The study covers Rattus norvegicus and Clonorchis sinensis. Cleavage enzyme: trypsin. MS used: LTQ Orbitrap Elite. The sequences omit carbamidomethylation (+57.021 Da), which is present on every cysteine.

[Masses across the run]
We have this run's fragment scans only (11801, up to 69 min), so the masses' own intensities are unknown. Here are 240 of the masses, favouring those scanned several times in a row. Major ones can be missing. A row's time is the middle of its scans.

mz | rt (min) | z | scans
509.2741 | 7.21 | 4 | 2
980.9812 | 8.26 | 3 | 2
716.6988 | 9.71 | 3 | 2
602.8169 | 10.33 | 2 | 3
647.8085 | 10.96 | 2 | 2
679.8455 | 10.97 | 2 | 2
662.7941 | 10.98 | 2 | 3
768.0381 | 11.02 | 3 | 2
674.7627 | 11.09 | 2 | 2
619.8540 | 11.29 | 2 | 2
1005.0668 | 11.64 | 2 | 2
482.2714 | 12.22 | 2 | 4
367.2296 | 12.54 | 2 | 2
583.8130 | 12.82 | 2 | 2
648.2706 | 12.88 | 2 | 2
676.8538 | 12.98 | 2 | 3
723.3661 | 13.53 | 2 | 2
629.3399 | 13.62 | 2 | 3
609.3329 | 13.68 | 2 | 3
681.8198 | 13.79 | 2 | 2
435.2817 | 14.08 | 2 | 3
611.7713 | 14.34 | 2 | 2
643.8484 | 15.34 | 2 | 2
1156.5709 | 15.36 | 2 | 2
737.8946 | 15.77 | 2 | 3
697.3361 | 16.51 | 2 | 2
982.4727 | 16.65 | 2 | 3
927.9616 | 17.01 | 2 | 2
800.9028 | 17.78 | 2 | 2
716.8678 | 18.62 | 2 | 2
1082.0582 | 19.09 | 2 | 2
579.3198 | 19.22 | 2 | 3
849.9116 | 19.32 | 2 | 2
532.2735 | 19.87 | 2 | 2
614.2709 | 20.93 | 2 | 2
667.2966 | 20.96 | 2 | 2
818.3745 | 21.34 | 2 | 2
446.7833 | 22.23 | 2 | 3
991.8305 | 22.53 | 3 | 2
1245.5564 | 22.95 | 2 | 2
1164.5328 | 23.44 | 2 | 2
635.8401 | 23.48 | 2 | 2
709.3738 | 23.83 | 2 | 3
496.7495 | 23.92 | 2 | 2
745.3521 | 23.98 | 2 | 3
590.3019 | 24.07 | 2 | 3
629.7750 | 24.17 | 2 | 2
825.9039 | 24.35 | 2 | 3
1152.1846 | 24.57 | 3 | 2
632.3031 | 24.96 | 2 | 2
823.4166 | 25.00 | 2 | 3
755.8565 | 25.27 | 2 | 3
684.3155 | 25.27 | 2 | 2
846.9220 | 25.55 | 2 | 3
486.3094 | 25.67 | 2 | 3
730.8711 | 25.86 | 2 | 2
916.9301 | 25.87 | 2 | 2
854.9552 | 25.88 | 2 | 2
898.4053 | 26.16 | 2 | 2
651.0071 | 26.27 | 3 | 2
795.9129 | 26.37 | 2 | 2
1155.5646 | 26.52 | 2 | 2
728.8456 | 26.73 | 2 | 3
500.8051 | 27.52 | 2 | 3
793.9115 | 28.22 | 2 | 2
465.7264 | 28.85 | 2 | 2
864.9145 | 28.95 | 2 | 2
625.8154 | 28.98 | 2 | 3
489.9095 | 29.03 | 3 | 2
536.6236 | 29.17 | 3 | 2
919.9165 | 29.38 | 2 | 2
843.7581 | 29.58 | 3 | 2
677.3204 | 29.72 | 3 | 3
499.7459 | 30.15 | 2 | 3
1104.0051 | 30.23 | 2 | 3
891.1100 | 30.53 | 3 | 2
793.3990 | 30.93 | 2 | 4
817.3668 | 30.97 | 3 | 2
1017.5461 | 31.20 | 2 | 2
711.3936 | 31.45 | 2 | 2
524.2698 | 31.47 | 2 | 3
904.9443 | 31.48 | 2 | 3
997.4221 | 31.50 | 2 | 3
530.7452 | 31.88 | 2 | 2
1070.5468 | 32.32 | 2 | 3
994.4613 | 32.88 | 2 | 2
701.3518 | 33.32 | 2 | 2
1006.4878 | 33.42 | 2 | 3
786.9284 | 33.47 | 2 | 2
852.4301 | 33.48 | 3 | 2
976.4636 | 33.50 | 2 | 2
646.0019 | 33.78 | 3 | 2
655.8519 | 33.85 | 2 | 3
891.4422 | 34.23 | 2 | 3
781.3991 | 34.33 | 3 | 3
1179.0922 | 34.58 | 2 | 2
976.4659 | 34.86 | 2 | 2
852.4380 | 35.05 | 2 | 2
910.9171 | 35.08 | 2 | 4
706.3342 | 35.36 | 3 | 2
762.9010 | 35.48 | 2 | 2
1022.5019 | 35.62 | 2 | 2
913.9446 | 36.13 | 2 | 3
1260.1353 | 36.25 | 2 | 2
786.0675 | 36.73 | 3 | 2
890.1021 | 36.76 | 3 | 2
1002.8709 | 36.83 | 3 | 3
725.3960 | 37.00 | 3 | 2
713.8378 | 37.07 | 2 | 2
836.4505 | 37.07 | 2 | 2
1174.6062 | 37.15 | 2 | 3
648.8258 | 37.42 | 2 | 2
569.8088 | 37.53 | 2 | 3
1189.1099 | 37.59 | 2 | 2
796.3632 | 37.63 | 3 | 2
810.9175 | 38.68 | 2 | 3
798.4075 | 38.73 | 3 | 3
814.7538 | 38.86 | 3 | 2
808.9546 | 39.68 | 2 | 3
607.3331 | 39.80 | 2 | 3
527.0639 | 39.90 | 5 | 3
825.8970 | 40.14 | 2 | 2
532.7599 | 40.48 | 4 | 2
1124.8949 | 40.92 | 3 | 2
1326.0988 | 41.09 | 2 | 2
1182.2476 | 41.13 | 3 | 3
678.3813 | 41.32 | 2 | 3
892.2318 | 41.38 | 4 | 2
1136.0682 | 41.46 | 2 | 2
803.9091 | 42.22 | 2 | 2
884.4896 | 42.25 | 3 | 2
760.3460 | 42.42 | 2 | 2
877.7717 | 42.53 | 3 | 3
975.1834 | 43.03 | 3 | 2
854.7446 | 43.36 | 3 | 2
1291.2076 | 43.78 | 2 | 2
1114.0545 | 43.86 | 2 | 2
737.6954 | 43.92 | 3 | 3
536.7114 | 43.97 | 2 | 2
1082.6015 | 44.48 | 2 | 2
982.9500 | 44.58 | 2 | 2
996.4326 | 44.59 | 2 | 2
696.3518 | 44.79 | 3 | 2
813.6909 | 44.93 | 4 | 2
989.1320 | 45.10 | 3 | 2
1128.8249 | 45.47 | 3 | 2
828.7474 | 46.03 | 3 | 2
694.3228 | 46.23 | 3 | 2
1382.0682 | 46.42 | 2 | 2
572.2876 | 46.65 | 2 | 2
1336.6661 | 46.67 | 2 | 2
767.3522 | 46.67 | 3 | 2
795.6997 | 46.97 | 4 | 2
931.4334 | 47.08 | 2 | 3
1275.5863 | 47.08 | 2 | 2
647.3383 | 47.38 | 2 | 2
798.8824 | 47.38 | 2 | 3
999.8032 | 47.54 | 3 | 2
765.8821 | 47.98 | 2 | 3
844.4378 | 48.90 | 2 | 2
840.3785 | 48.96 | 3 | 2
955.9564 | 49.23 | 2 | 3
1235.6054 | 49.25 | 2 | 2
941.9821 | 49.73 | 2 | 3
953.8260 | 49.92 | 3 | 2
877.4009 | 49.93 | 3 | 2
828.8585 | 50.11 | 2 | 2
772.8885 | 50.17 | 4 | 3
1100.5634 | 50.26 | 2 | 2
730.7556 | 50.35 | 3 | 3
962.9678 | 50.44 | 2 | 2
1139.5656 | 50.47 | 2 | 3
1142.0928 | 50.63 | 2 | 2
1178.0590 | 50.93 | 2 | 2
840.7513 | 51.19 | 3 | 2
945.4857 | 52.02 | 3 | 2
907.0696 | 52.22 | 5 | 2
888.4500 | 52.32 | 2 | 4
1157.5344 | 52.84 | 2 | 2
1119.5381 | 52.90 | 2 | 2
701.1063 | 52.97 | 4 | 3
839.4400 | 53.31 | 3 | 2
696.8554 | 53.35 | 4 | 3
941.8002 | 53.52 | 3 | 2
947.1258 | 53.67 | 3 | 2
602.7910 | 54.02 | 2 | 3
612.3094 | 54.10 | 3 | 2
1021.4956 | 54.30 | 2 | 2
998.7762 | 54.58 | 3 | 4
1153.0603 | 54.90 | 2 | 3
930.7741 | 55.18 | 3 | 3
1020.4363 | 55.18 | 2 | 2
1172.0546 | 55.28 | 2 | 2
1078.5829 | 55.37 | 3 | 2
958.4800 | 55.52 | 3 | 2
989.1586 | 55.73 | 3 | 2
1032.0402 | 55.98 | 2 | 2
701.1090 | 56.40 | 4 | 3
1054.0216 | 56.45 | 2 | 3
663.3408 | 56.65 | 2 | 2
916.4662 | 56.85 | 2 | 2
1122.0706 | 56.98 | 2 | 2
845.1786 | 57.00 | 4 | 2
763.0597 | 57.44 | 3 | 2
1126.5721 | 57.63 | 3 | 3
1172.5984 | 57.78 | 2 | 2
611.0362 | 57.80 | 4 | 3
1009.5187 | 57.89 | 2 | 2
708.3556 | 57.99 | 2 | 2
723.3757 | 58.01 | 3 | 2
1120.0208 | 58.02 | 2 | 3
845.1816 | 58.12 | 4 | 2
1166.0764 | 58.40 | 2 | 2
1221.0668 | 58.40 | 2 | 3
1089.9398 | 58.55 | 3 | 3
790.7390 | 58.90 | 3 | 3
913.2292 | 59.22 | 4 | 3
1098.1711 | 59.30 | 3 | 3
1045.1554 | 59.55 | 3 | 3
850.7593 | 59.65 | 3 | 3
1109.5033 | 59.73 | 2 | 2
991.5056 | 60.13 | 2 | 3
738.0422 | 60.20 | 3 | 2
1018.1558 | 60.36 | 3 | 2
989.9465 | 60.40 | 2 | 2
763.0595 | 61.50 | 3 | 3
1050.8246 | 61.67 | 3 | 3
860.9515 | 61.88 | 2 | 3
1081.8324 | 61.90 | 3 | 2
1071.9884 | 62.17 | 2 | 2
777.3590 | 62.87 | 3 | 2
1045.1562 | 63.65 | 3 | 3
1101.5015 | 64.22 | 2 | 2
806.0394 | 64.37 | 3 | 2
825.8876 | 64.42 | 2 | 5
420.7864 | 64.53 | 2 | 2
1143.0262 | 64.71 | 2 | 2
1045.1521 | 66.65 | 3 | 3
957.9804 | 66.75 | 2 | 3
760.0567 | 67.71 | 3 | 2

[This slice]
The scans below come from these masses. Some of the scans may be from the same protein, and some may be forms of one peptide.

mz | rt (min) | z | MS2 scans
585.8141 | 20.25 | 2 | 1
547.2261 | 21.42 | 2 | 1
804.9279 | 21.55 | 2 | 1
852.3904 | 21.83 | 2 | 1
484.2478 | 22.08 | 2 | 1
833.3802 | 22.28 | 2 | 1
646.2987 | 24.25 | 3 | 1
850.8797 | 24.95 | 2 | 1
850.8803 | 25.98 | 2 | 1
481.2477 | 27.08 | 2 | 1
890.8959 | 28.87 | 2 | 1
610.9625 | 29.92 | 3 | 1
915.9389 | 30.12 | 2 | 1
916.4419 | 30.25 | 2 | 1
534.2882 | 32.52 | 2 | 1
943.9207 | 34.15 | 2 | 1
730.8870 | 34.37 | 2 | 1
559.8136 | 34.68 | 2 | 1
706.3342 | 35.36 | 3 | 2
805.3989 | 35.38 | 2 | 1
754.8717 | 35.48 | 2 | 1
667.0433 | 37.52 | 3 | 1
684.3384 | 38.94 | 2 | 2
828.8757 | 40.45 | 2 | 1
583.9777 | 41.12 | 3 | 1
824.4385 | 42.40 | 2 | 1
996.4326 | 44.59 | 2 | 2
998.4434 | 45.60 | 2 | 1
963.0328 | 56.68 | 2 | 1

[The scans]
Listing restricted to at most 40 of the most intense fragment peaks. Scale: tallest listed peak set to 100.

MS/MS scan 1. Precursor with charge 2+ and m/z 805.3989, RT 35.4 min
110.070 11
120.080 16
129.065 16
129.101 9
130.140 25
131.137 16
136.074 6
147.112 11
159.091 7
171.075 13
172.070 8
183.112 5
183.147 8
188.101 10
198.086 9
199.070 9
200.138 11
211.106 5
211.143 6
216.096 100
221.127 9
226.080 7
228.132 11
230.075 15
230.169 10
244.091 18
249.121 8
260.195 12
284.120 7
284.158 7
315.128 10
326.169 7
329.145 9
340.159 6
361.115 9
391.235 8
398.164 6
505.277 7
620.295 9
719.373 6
Ranked matches:
1. TNINEATFVDNMLK: 0.90
Matched peaks:
120.080 F immonium
129.101 y1-H2O
147.112 y1
188.101 a2
198.086 b2-H2O
199.070 b2-NH3
216.096 b2
260.195 y2
315.128 NEA internal
329.145 VDN internal
361.115 DNM internal
391.235 y3
505.277 y4
719.373 y6

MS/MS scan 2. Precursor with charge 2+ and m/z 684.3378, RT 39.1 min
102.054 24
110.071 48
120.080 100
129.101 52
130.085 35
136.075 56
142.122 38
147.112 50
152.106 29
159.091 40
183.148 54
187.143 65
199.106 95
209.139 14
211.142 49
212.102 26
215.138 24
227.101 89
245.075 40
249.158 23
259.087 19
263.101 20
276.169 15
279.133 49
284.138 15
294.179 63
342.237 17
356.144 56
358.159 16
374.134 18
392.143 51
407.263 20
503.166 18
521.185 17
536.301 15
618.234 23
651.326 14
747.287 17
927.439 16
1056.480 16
Ranked matches:
1. LTPEEFDELFK: 0.99
Matched peaks:
102.054 E immonium
120.080 F immonium
129.101 y1-H2O
130.085 y1-NH3
147.112 y1
187.143 a2
215.138 b2
276.169 y2-H2O
294.179 y2
356.144 PEE internal
358.159 DEL internal
374.134 EFD-H2O internal
392.143 EFD internal
407.263 y3
521.185 EEFD internal
536.301 y4
618.234 PEEFD internal
651.326 y5
927.439 y7
1056.480 y8

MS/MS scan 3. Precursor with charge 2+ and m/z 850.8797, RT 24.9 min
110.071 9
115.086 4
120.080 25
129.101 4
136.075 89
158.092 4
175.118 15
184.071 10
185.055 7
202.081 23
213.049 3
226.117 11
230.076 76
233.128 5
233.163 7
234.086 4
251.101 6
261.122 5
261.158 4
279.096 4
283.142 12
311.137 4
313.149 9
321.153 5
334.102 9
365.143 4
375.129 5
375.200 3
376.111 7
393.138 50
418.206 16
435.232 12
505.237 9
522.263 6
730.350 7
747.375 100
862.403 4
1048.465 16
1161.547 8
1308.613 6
Ranked matches:
1. NDYFLGEDPQSPYR: 0.99
Matched peaks:
120.080 F immonium
136.075 Y immonium
158.092 y1-NH3
175.118 y1
202.081 a2
213.049 b2-NH3
226.117 PQ internal
230.076 b2
233.128 PY-CO internal
233.163 FL-CO internal
251.101 DY-CO internal
261.122 PY internal
261.158 FL internal
279.096 DY internal
283.142 YF-CO internal
311.137 YF internal
313.149 PQS internal
321.153 y2-NH3
365.143 a3
375.129 b3-H2O
376.111 b3-NH3
393.138 b3
418.206 y3-NH3
435.232 y3
505.237 y4-NH3
522.263 y4
730.350 y6-NH3
747.375 y6
862.403 y7
1048.465 y9
1161.547 y10
1308.613 y11

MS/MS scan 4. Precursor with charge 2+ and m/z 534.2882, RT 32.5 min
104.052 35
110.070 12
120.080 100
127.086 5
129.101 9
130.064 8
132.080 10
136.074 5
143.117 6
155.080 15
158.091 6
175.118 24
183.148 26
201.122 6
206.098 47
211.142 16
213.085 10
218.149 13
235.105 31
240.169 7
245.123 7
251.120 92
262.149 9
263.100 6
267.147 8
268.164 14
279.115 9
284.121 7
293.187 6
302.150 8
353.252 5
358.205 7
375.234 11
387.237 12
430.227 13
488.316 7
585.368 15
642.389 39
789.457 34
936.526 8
Ranked matches:
1. MFFGPIISR: 0.99
Matched peaks:
104.052 M immonium
120.080 F immonium
127.086 GP-CO internal
155.080 GP internal
158.091 y1-NH3
175.118 y1
183.148 PI-CO internal
201.122 IS internal
211.142 PI internal
245.123 y2-NH3
251.120 a2
262.149 y2
268.164 GPI internal
279.115 b2
293.187 y5(2+)
302.150 FGP internal
358.205 y3-NH3
375.234 y3
488.316 y4
585.368 y5
642.389 y6
789.457 y7
936.526 y8

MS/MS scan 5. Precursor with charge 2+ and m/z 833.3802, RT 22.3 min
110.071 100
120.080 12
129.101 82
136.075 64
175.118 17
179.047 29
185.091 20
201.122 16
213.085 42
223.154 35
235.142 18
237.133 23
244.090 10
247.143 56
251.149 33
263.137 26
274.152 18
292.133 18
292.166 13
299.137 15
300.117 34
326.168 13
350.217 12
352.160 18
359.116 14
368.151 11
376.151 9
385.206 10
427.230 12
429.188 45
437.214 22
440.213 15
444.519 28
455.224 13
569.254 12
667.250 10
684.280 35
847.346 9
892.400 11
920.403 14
Ranked matches:
1. KYYPDLNEDVHIC: 0.60
2. something unlisted: 0.40
Matched peaks:
110.071 H immonium
136.075 Y immonium
179.047 y1
274.152 b2-H2O
292.133 y2
292.166 b2
326.168 PDL internal
350.217 VHI internal
352.160 DVH internal
359.116 NED internal
427.230 a3
429.188 y3
437.214 b3-H2O
440.213 PDLN internal
455.224 b3
569.254 PDLNE internal
684.280 PDLNED internal

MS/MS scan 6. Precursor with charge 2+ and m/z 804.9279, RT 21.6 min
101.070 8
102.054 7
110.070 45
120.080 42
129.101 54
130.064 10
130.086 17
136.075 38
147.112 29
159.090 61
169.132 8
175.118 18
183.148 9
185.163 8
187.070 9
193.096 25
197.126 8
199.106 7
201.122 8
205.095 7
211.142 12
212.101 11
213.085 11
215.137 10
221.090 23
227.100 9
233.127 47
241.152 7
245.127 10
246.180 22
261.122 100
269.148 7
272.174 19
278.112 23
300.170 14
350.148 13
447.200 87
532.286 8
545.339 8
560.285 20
Ranked matches:
1. SIMDLGFCNVILVK: 0.65
2. something unlisted: 0.35
Matched peaks:
120.080 F immonium
129.101 y1-H2O
130.086 y1-NH3
147.112 y1
201.122 b2
246.180 y2

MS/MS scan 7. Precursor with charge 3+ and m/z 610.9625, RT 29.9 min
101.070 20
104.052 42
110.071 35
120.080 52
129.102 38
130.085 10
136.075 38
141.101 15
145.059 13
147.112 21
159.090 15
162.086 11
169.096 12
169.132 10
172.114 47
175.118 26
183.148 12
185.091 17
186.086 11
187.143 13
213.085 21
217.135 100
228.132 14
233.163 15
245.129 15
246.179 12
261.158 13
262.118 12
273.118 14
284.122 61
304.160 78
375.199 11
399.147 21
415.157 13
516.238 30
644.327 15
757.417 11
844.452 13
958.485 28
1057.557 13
Ranked matches:
1. MLDPADMVNSIKPDER: 0.99
Matched peaks:
104.052 M immonium
175.118 y1
217.135 a2
245.129 b2
284.122 DPA internal
304.160 y2
399.147 DPAD internal
516.238 y4
644.327 y5
757.417 y6
844.452 y7
958.485 y8
1057.557 y9

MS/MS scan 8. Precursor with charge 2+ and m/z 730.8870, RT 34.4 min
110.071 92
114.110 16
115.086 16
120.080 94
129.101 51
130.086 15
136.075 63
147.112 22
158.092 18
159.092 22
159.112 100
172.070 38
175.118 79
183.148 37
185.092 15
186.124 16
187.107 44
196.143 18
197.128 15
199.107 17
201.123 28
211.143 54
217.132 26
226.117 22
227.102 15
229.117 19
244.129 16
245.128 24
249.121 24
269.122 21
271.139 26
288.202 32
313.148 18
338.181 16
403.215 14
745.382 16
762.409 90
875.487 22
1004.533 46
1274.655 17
Ranked matches:
1. SVGNVEIPLFTER: 0.99
Matched peaks:
120.080 F immonium
158.092 y1-NH3
159.112 a2
172.070 GN internal
175.118 y1
183.148 IP-CO internal
187.107 b2
201.123 VE-CO internal
211.143 IP internal
226.117 b3-H2O
229.117 VE internal
244.129 b3
249.121 FT internal
271.139 VGN internal
745.382 y6-NH3
762.409 y6
875.487 y7
1004.533 y8
1274.655 y11

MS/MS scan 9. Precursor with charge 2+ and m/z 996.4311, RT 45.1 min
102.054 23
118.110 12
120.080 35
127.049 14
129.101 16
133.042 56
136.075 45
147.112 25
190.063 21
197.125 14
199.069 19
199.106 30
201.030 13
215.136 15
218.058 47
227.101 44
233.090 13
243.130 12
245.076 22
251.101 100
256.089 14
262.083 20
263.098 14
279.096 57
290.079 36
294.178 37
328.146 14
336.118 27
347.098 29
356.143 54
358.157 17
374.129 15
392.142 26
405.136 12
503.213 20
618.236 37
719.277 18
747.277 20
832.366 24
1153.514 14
Ranked matches:
1. DYGCELTPEEFDELFK: 0.90
Matched peaks:
102.054 E immonium
120.080 F immonium
129.101 y1-H2O
133.042 C(cam) immonium
136.075 Y immonium
147.112 y1
251.101 a2
279.096 b2
294.178 y2
336.118 b3
356.143 PEE internal
392.142 EFD internal
503.213 PEEF internal
618.236 PEEFD internal

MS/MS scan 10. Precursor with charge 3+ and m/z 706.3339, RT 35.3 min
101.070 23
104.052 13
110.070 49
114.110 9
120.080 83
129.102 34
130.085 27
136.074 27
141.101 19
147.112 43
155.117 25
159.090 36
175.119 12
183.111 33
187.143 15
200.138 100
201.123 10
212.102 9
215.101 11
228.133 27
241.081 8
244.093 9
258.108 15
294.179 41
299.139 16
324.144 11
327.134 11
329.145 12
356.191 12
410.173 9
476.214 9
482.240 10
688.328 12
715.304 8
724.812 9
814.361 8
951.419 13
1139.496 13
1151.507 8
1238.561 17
Ranked matches:
1. NLQEAWHVGRDEAEGMFK: 0.90
Matched peaks:
101.070 Q immonium
104.052 M immonium
110.070 H immonium
120.080 F immonium
129.102 y1-H2O
130.085 y1-NH3
147.112 y1
159.090 W immonium
200.138 a2
228.133 b2
258.108 QE internal
294.179 y2
324.144 WH internal
329.145 QEA internal
356.191 b3
482.240 y4
1139.496 y10

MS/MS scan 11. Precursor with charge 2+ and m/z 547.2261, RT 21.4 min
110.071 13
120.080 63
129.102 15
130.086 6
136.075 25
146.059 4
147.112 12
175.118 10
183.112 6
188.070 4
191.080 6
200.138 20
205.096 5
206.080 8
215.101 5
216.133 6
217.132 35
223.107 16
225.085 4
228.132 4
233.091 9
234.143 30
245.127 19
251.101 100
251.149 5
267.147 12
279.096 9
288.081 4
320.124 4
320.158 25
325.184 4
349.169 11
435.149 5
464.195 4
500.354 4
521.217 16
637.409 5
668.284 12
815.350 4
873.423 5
Ranked matches:
1. DYFFGDDSK: 0.99
Matched peaks:
120.080 F immonium
129.102 y1-H2O
130.086 y1-NH3
136.075 Y immonium
147.112 y1
205.096 FG internal
216.133 y2-H2O
234.143 y2
251.101 a2
279.096 b2
288.081 GDD internal
320.124 FGD internal
349.169 y3
435.149 FGDD internal
464.195 y4
521.217 y5
668.284 y6
815.350 y7

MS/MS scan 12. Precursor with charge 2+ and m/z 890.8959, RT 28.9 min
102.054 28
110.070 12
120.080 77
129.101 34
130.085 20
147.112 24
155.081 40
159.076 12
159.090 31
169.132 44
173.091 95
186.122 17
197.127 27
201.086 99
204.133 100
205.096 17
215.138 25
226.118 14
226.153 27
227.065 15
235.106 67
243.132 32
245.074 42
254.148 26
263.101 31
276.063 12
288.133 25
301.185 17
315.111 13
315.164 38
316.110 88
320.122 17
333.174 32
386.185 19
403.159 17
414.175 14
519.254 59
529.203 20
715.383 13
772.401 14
Ranked matches:
1. AEDFGTIDCGPVWEGK: 0.99
Matched peaks:
102.054 E immonium
120.080 F immonium
129.101 y1-H2O
130.085 y1-NH3
147.112 y1
155.081 GP internal
159.076 GT internal
159.090 W immonium
169.132 PV-CO internal
173.091 a2
186.122 y2-H2O
197.127 PV internal
201.086 b2
204.133 y2
205.096 FG internal
215.138 TI internal
227.065 ED-H2O internal
235.106 DF-CO internal
245.074 ED internal
254.148 GPV internal
263.101 DF internal
276.063 DC internal
315.111 CGP internal
315.164 y3-H2O
316.110 b3
320.122 DFG internal
333.174 y3
414.175 CGPV internal
519.254 y4
715.383 y6
772.401 y7

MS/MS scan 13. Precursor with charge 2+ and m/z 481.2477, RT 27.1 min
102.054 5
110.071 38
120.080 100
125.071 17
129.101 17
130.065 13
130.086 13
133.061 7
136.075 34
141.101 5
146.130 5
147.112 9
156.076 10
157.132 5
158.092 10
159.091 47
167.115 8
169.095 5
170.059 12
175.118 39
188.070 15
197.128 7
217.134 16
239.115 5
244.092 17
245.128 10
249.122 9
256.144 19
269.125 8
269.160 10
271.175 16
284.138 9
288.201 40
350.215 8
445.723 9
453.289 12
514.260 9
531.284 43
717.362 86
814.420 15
Ranked matches:
1. FPWNEIR: 0.98
Matched peaks:
102.054 E immonium
120.080 F immonium
158.092 y1-NH3
159.091 W immonium
175.118 y1
217.134 a2
244.092 NE internal
245.128 b2
256.144 PW-CO internal
271.175 y2-NH3
284.138 PW internal
288.201 y2
514.260 y4-NH3
531.284 y4
717.362 y5
814.420 y6

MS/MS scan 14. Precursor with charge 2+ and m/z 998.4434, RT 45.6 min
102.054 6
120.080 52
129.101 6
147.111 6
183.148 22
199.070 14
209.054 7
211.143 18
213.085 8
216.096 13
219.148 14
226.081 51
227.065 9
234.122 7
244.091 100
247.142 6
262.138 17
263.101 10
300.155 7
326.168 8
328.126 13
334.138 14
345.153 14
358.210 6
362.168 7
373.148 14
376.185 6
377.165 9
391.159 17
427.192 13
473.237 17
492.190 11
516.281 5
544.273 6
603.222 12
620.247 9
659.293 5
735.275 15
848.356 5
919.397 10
Ranked matches:
1. ENFVDPLFDALDQDDDK: 0.99
Matched peaks:
102.054 a1
120.080 F immonium
129.101 y1-H2O
147.111 y1
183.148 PL-CO internal
211.143 PL internal
213.085 DP internal
216.096 a2
219.148 FV-CO internal
226.081 b2-H2O
227.065 b2-NH3
244.091 b2
247.142 FV internal
262.138 y2
263.101 FD internal
300.155 DAL internal
326.168 DPL internal
334.138 FDA internal
358.210 PLF internal
362.168 FVD internal
373.148 b3-H2O
376.185 LFD internal
377.165 y3
391.159 b3
473.237 DPLF internal
492.190 y4
544.273 PLFDA internal
603.222 y5-NH3
620.247 y5
735.275 y6
848.356 y7
919.397 y8

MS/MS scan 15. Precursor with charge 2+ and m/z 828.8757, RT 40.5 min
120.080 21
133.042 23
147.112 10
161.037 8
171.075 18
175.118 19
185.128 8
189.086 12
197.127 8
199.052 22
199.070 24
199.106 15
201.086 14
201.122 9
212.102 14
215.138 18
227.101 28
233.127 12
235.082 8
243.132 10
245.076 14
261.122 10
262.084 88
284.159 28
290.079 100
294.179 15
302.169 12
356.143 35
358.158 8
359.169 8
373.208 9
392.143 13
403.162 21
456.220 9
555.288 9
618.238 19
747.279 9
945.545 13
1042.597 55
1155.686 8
Ranked matches:
1. CELTPEEFDELFK: 0.30
2. something unlisted: 0.70
Matched peaks:
120.080 F immonium
133.042 a1
147.112 y1
262.084 a2
290.079 b2
294.179 y2
356.143 PEE internal
358.158 DEL internal
392.143 EFD internal
403.162 b3
618.238 PEEFD internal
747.279 PEEFDE internal

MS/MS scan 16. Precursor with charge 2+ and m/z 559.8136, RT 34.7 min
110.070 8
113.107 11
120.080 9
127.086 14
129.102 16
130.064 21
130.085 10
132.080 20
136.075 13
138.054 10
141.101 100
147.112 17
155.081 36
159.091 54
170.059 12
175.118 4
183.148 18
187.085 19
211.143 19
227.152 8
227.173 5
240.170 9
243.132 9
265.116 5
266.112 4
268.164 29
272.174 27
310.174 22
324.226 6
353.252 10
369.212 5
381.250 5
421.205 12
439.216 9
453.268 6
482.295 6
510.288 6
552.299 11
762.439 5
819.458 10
Ranked matches:
1. LWGPLLEYK: 0.98
Matched peaks:
129.102 y1-H2O
130.085 y1-NH3
136.075 Y immonium
147.112 y1
159.091 W immonium
268.164 GPL internal
272.174 a2
310.174 y2
324.226 PLL internal
381.250 GPLL internal
421.205 y3-H2O
439.216 y3
453.268 PLLE internal
552.299 y4
762.439 y6
819.458 y7

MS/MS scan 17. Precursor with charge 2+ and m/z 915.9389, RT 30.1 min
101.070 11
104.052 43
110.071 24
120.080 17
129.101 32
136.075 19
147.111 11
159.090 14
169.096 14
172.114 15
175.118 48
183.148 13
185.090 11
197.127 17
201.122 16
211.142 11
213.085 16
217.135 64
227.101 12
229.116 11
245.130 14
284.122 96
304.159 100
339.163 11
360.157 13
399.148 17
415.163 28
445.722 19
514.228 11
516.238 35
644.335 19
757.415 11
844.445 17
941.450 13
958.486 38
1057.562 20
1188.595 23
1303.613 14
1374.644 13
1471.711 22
The same neutral mass as scan 7, at another charge and at about the same time. Shared peaks include that scan's y1, y2, y4, y5, y6, y7, y8 and y9.
Ranked matches:
1. MLDPADMVNSIKPDER: 0.99
Matched peaks:
104.052 M immonium
169.096 PA internal
175.118 y1
185.090 DP-CO internal
201.122 SI internal
213.085 DP internal
217.135 a2
229.116 LD internal
245.130 b2
284.122 DPA internal
304.159 y2
360.157 b3
399.148 DPAD internal
415.163 PADM internal
514.228 PADMV internal
516.238 y4
644.335 y5
757.415 y6
844.445 y7
958.486 y8
1057.562 y9
1188.595 y10
1303.613 y11
1374.644 y12
1471.711 y13

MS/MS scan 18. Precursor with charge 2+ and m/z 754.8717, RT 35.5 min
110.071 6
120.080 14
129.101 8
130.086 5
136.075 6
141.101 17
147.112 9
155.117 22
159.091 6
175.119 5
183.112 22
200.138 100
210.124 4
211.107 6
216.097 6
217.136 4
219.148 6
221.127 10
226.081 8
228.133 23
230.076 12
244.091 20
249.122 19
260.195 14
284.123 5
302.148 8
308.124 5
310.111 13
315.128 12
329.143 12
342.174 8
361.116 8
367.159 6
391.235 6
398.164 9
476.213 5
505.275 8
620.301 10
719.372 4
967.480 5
Against scan 1, this peptide measures about 101.05 Da lighter. Recurring here: that scan's y1, y2, y3, y4 and y6.
Ranked matches:
1. NINEATFVDNMLK: 0.99
Matched peaks:
120.080 F immonium
129.101 y1-H2O
130.086 y1-NH3
147.112 y1
200.138 a2
210.124 b2-H2O
211.107 b2-NH3
216.097 NE-CO internal
221.127 TF-CO internal
226.081 NE-H2O internal
228.133 b2
230.076 DN internal
244.091 NE internal
249.122 TF internal
260.195 y2
315.128 NEA internal
329.143 VDN internal
342.174 b3
361.116 DNM internal
391.235 y3
476.213 FVDN internal
505.275 y4
620.301 y5
719.372 y6
967.480 y8

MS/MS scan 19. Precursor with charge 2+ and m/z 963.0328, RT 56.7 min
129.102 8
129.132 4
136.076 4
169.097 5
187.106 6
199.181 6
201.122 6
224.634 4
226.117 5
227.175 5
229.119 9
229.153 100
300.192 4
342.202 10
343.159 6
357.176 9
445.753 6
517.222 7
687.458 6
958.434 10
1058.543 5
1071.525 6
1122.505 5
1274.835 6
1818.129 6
Ranked matches: unidentified

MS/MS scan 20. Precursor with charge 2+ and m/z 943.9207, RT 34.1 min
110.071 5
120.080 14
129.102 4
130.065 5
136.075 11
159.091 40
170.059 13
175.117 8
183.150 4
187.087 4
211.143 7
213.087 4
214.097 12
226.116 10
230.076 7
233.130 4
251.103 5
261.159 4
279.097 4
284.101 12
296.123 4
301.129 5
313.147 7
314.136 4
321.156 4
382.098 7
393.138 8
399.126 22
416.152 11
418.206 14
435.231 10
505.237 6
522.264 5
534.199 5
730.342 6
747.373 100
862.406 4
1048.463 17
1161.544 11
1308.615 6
Relative to scan 3, the neutral mass is about 186.08 Da heavier. Recurring here: scan 3's y1, y3, y4, y6, y7, y9, y10 and y11. Shifted by that mass: scan 3's b2 to 416.152 (b3 here).
Ranked matches:
1. WNDYFLGEDPQSPYR: 0.99
Matched peaks:
120.080 F immonium
136.075 Y immonium
159.091 W immonium
175.117 y1
213.087 DP internal
226.116 PQ internal
230.076 ND internal
251.103 DY-CO internal
261.159 FL internal
279.097 DY internal
284.101 b2-NH3
301.129 b2
313.147 PQS internal
321.156 y2-NH3
393.138 NDY internal
399.126 b3-NH3
416.152 b3
418.206 y3-NH3
435.231 y3
505.237 y4-NH3
522.264 y4
730.342 y6-NH3
747.373 y6
862.406 y7
1048.463 y9
1161.544 y10
1308.615 y11

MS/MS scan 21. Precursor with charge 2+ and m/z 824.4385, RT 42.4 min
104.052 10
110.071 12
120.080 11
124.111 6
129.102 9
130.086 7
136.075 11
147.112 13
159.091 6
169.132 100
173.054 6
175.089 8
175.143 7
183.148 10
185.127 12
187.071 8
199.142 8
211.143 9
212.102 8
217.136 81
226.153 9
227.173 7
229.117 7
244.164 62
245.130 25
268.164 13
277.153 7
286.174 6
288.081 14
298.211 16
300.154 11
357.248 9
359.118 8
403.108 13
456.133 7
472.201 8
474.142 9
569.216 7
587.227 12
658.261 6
Ranked matches:
1. LMADGDDIALLYLPK: 0.90
Matched peaks:
104.052 M immonium
129.102 y1-H2O
130.086 y1-NH3
136.075 Y immonium
147.112 y1
217.136 a2
226.153 y2-H2O
244.164 y2
245.130 b2
288.081 DGD internal
298.211 IAL internal
300.154 DIA internal
357.248 y3
359.118 ADGD internal
403.108 DGDD internal

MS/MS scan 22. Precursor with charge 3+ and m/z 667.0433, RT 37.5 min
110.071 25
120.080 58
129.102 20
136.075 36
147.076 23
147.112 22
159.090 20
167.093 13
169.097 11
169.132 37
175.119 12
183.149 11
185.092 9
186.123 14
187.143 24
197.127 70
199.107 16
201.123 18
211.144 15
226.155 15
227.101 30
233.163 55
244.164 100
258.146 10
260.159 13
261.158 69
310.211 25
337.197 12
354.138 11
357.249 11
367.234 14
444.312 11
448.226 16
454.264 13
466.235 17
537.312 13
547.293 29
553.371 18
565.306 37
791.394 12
Ranked matches:
1. GLGHTVPELGDLSGIPVIPK: 0.90
Matched peaks:
110.071 H immonium
129.102 y1-H2O
147.112 y1
226.155 y2-H2O
244.164 y2
310.211 IPV internal
357.249 y3
367.234 GIPV internal
448.226 b5-H2O
466.235 b5
537.312 a6
547.293 b6-H2O
553.371 y5
565.306 b6
791.394 b8

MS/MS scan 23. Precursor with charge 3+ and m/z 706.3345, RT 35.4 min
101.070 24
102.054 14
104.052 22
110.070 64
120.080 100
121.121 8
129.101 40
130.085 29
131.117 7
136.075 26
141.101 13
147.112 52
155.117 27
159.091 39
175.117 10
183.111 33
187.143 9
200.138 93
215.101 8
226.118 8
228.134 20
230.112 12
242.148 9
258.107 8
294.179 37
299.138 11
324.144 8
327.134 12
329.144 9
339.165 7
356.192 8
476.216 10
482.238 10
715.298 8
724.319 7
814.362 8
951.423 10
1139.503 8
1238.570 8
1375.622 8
The same precursor as scan 10 and at about the same time. Shared peaks include scan 10's b2, b3, y1, y2, y4 and y10.
Ranked matches:
1. NLQEAWHVGRDEAEGMFK: 0.90
Matched peaks:
101.070 Q immonium
102.054 E immonium
104.052 M immonium
110.070 H immonium
120.080 F immonium
129.101 y1-H2O
130.085 y1-NH3
147.112 y1
159.091 W immonium
200.138 a2
228.134 b2
230.112 QE-CO internal
242.148 LQ internal
258.107 QE internal
294.179 y2
324.144 WH internal
329.144 QEA internal
339.165 b3-NH3
356.192 b3
482.238 y4
1139.503 y10
1238.570 y11
1375.622 y12

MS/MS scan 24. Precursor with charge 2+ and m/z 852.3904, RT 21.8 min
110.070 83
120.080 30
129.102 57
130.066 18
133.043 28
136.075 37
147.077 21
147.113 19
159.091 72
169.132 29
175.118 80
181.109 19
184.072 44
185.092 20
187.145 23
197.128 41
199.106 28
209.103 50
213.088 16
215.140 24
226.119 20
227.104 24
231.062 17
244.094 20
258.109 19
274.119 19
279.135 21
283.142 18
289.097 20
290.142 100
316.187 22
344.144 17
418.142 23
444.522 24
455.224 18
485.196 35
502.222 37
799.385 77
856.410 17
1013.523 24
Ranked matches:
1. WSCQELTPTVPDDR: 0.80
2. something unlisted: 0.20
Matched peaks:
133.043 C(cam) immonium
159.091 W immonium
175.118 y1
274.119 b2
290.142 y2
485.196 y4-NH3
502.222 y4
799.385 y7
1013.523 y9

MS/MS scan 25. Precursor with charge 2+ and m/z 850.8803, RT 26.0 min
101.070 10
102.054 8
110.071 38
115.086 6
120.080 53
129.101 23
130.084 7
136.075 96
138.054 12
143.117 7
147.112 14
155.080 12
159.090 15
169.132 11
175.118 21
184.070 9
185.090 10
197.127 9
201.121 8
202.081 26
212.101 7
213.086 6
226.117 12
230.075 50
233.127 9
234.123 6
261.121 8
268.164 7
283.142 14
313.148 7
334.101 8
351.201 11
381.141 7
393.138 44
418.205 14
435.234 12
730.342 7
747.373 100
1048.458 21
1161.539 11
The same precursor as scan 3. The peaks in common include that scan's b2, b3, y1, y3, y6, y9 and y10.
Ranked matches:
1. NDYFLGEDPQSPYR: 0.99
Matched peaks:
101.070 Q immonium
102.054 E immonium
120.080 F immonium
136.075 Y immonium
175.118 y1
185.090 SP internal
202.081 a2
213.086 DP internal
226.117 PQ internal
230.075 b2
233.127 PY-CO internal
261.121 PY internal
313.148 PQS internal
393.138 b3
418.205 y3-NH3
435.234 y3
730.342 y6-NH3
747.373 y6
1048.458 y9
1161.539 y10

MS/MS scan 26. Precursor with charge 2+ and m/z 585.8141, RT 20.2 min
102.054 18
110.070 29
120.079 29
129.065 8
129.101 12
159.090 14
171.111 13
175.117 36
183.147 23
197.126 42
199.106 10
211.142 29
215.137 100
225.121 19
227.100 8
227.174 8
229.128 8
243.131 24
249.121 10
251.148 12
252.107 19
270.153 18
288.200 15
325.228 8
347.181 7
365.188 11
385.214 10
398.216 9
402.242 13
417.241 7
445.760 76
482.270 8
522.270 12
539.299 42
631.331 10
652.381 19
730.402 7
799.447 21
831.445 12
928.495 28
Ranked matches:
1. EIEFIHNLR: 0.99
Matched peaks:
102.054 a1
110.070 H immonium
120.079 F immonium
175.117 y1
215.137 a2
225.121 b2-H2O
243.131 b2
251.148 IH internal
252.107 HN internal
270.153 y4(2+)
288.200 y2
365.188 IHN internal
385.214 y3-NH3
398.216 FIH internal
402.242 y3
522.270 y4-NH3
539.299 y4
652.381 y5
799.447 y6
928.495 y7

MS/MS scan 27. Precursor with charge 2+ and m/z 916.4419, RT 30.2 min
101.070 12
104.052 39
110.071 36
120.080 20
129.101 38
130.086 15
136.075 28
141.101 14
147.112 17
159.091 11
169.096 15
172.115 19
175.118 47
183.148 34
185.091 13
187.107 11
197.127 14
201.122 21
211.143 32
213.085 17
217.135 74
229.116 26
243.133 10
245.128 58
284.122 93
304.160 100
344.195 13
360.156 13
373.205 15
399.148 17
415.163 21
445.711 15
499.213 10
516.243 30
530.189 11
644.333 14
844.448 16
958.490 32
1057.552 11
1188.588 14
Ranked matches:
1. MLDPADMVNSIKPDER isolated at M+1: 0.99
Matched peaks:
104.052 M immonium
141.101 PA-CO internal
169.096 PA internal
175.118 y1
185.091 DP-CO internal
201.122 SI internal
213.085 DP internal
217.135 a2
229.116 LD internal
245.128 b2
284.122 DPA internal
304.160 y2
360.156 b3
399.148 DPAD internal
415.163 PADM internal
499.213 y4-NH3
516.243 y4
644.333 y5
844.448 y7
958.490 y8
1057.552 y9
1188.588 y10

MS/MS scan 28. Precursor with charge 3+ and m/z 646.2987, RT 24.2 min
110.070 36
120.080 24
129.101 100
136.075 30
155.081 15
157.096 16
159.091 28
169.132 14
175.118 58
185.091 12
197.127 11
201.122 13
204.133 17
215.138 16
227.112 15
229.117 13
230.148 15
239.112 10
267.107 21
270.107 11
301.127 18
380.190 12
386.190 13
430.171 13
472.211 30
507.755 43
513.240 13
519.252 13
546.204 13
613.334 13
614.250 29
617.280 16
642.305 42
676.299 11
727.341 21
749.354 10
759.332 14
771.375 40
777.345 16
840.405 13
Compared with scan 12, the neutral mass is about 156.10 Da heavier. Shared peaks include scan 12's y2 and y4. Moved by the same mass: scan 12's b3 to 472.211 (b4 here).
Ranked matches:
1. RAEDFGTIDCGPVWEGK: 0.90
Matched peaks:
120.080 F immonium
129.101 y1-H2O
159.091 W immonium
204.133 y2
472.211 b4
519.252 y4
676.299 b6
749.354 a7
759.332 b7-H2O
777.345 b7

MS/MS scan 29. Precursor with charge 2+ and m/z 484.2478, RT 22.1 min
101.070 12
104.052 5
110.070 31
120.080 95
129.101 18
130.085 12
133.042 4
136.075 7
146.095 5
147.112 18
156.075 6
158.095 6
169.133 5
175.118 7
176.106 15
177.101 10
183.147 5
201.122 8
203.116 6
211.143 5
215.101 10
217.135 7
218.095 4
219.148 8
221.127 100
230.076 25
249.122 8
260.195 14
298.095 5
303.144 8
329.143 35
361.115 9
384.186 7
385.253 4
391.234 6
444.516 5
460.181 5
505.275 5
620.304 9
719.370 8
Relative to scan 18, the neutral mass is about 541.25 Da lighter. Shared peaks include that scan's y1, y2, y3, y4, y5 and y6.
Ranked matches:
1. TFVDNMLK: 0.99
Matched peaks:
104.052 M immonium
120.080 F immonium
129.101 y1-H2O
130.085 y1-NH3
147.112 y1
215.101 VD internal
221.127 a2
230.076 DN internal
249.122 b2
260.195 y2
329.143 VDN internal
361.115 DNM internal
391.234 y3
460.181 VDNM internal
505.275 y4
620.304 y5
719.370 y6

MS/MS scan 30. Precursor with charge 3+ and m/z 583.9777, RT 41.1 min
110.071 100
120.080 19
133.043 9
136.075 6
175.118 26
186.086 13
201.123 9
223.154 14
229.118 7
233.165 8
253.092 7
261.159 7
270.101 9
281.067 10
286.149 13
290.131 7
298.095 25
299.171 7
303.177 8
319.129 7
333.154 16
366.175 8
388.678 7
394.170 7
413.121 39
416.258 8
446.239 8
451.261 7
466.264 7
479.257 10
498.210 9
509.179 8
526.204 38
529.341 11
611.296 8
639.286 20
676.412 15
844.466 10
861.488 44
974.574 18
Ranked matches:
1. CHDLLHIGQFLIQR: 0.99
Matched peaks:
110.071 H immonium
120.080 F immonium
133.043 a1
175.118 y1
186.086 GQ internal
201.123 DL-CO internal
229.118 DL internal
233.165 FL-CO internal
253.092 HD internal
261.159 FL internal
270.101 a2
286.149 y2-NH3
298.095 b2
299.171 IGQ internal
303.177 y2
333.154 GQF internal
366.175 HDL internal
388.678 b6(2+)
413.121 b3
416.258 y3
446.239 IGQF internal
479.257 HDLL internal
498.210 a4
526.204 b4
529.341 y4
611.296 b10(2+)
639.286 b5
676.412 y5
844.466 y7-NH3
861.488 y7
974.574 y8

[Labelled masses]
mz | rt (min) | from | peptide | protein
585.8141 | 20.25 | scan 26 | EIEFIHNLR | Sarcoplasmic calcium-binding protein (H2KNY0)
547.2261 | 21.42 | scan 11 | DYFFGDDSK | Sarcoplasmic calcium-binding protein (H2KNY0)
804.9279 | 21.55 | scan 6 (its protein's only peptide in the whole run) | SIMDLGFCNVILVK (uncertain) | Gpat2, if the peptide is right (rests on one peptide)
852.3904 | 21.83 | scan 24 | WSCQELTPTVPDDR (uncertain) | Queuosine salvage protein (A0A8T1MUJ6), if the peptide is right
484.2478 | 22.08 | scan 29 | TFVDNMLK | Sarcoplasmic calcium-binding protein (H2KNY0)
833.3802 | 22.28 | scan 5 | KYYPDLNEDVHIC (uncertain) | Chymotrypsinogen A (H2KPU0), if the peptide is right
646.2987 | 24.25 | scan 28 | RAEDFGTIDCGPVWEGK | Sarcoplasmic calcium-binding protein (H2KNY0)
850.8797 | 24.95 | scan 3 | NDYFLGEDPQSPYR | Sarcoplasmic calcium-binding protein (H2KNY0)
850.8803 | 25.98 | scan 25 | NDYFLGEDPQSPYR | Sarcoplasmic calcium-binding protein (H2KNY0)
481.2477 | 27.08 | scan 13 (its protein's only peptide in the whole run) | FPWNEIR | Radixin (A0A3R7FK89) (rests on one peptide)
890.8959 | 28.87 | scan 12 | AEDFGTIDCGPVWEGK | Sarcoplasmic calcium-binding protein (H2KNY0)
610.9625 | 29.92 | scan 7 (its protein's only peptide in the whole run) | MLDPADMVNSIKPDER | Alpha-actinin, sarcomeric (A0A8T1MRV8) (rests on one peptide)
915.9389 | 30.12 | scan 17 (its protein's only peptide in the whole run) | MLDPADMVNSIKPDER | Alpha-actinin, sarcomeric (A0A8T1MRV8) (rests on one peptide)
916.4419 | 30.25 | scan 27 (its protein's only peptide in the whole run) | MLDPADMVNSIKPDER isolated at M+1 | Alpha-actinin, sarcomeric (A0A8T1MRV8) (rests on one peptide)
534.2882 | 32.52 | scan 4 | MFFGPIISR | Sarcoplasmic calcium-binding protein (H2KNY0)
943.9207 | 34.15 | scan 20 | WNDYFLGEDPQSPYR | Sarcoplasmic calcium-binding protein (H2KNY0)
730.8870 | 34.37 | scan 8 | SVGNVEIPLFTER | Queuosine salvage protein (A0A8T1MUJ6)
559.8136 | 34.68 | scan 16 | LWGPLLEYK | Sarcoplasmic calcium-binding protein (H2KNY0)
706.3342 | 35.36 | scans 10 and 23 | NLQEAWHVGRDEAEGMFK | Sarcoplasmic calcium-binding protein (H2KNY0)
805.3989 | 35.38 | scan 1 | TNINEATFVDNMLK | Sarcoplasmic calcium-binding protein (H2KNY0)
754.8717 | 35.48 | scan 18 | NINEATFVDNMLK | Sarcoplasmic calcium-binding protein (H2KNY0)
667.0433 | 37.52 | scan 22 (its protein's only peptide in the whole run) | GLGHTVPELGDLSGIPVIPK | Isochorismatase domain-containing protein 2, mitochondrial (A0A8T1MAZ6) (rests on one peptide)
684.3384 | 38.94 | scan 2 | LTPEEFDELFK | Calcyphosin-like protein (H2KTE1)
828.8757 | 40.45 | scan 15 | CELTPEEFDELFK (only a guess) | Calcyphosin-like protein (H2KTE1), if the peptide is right
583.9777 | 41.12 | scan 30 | CHDLLHIGQFLIQR | Sarcoplasmic calcium-binding protein (H2KNY0)
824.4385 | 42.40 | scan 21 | LMADGDDIALLYLPK | Chymotrypsinogen A (H2KPU0)
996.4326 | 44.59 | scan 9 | DYGCELTPEEFDELFK | Calcyphosin-like protein (H2KTE1)
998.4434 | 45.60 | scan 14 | ENFVDPLFDALDQDDDK | Sarcoplasmic calcium-binding protein (H2KNY0)
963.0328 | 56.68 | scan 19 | unknown | -

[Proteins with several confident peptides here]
- Scans 1, 3, 4, 10, 11, 12, 14, 16, 18, 20, 23, 25, 26, 28, 29 and 30: 14 peptides of Sarcoplasmic calcium-binding protein (CLF_100949, H2KNY0). These scans cover residues 80-93, 105-121, 166-174, 180-205, 223-236, 273-281, 318-335 and 354-377 of its 382 residues.
- Scans 2 and 9: 2 peptides of Calcyphosin-like protein (CLF_102526, H2KTE1). These scans cover residues 70-85 of its 208 residues. Scan 15 may belong here too.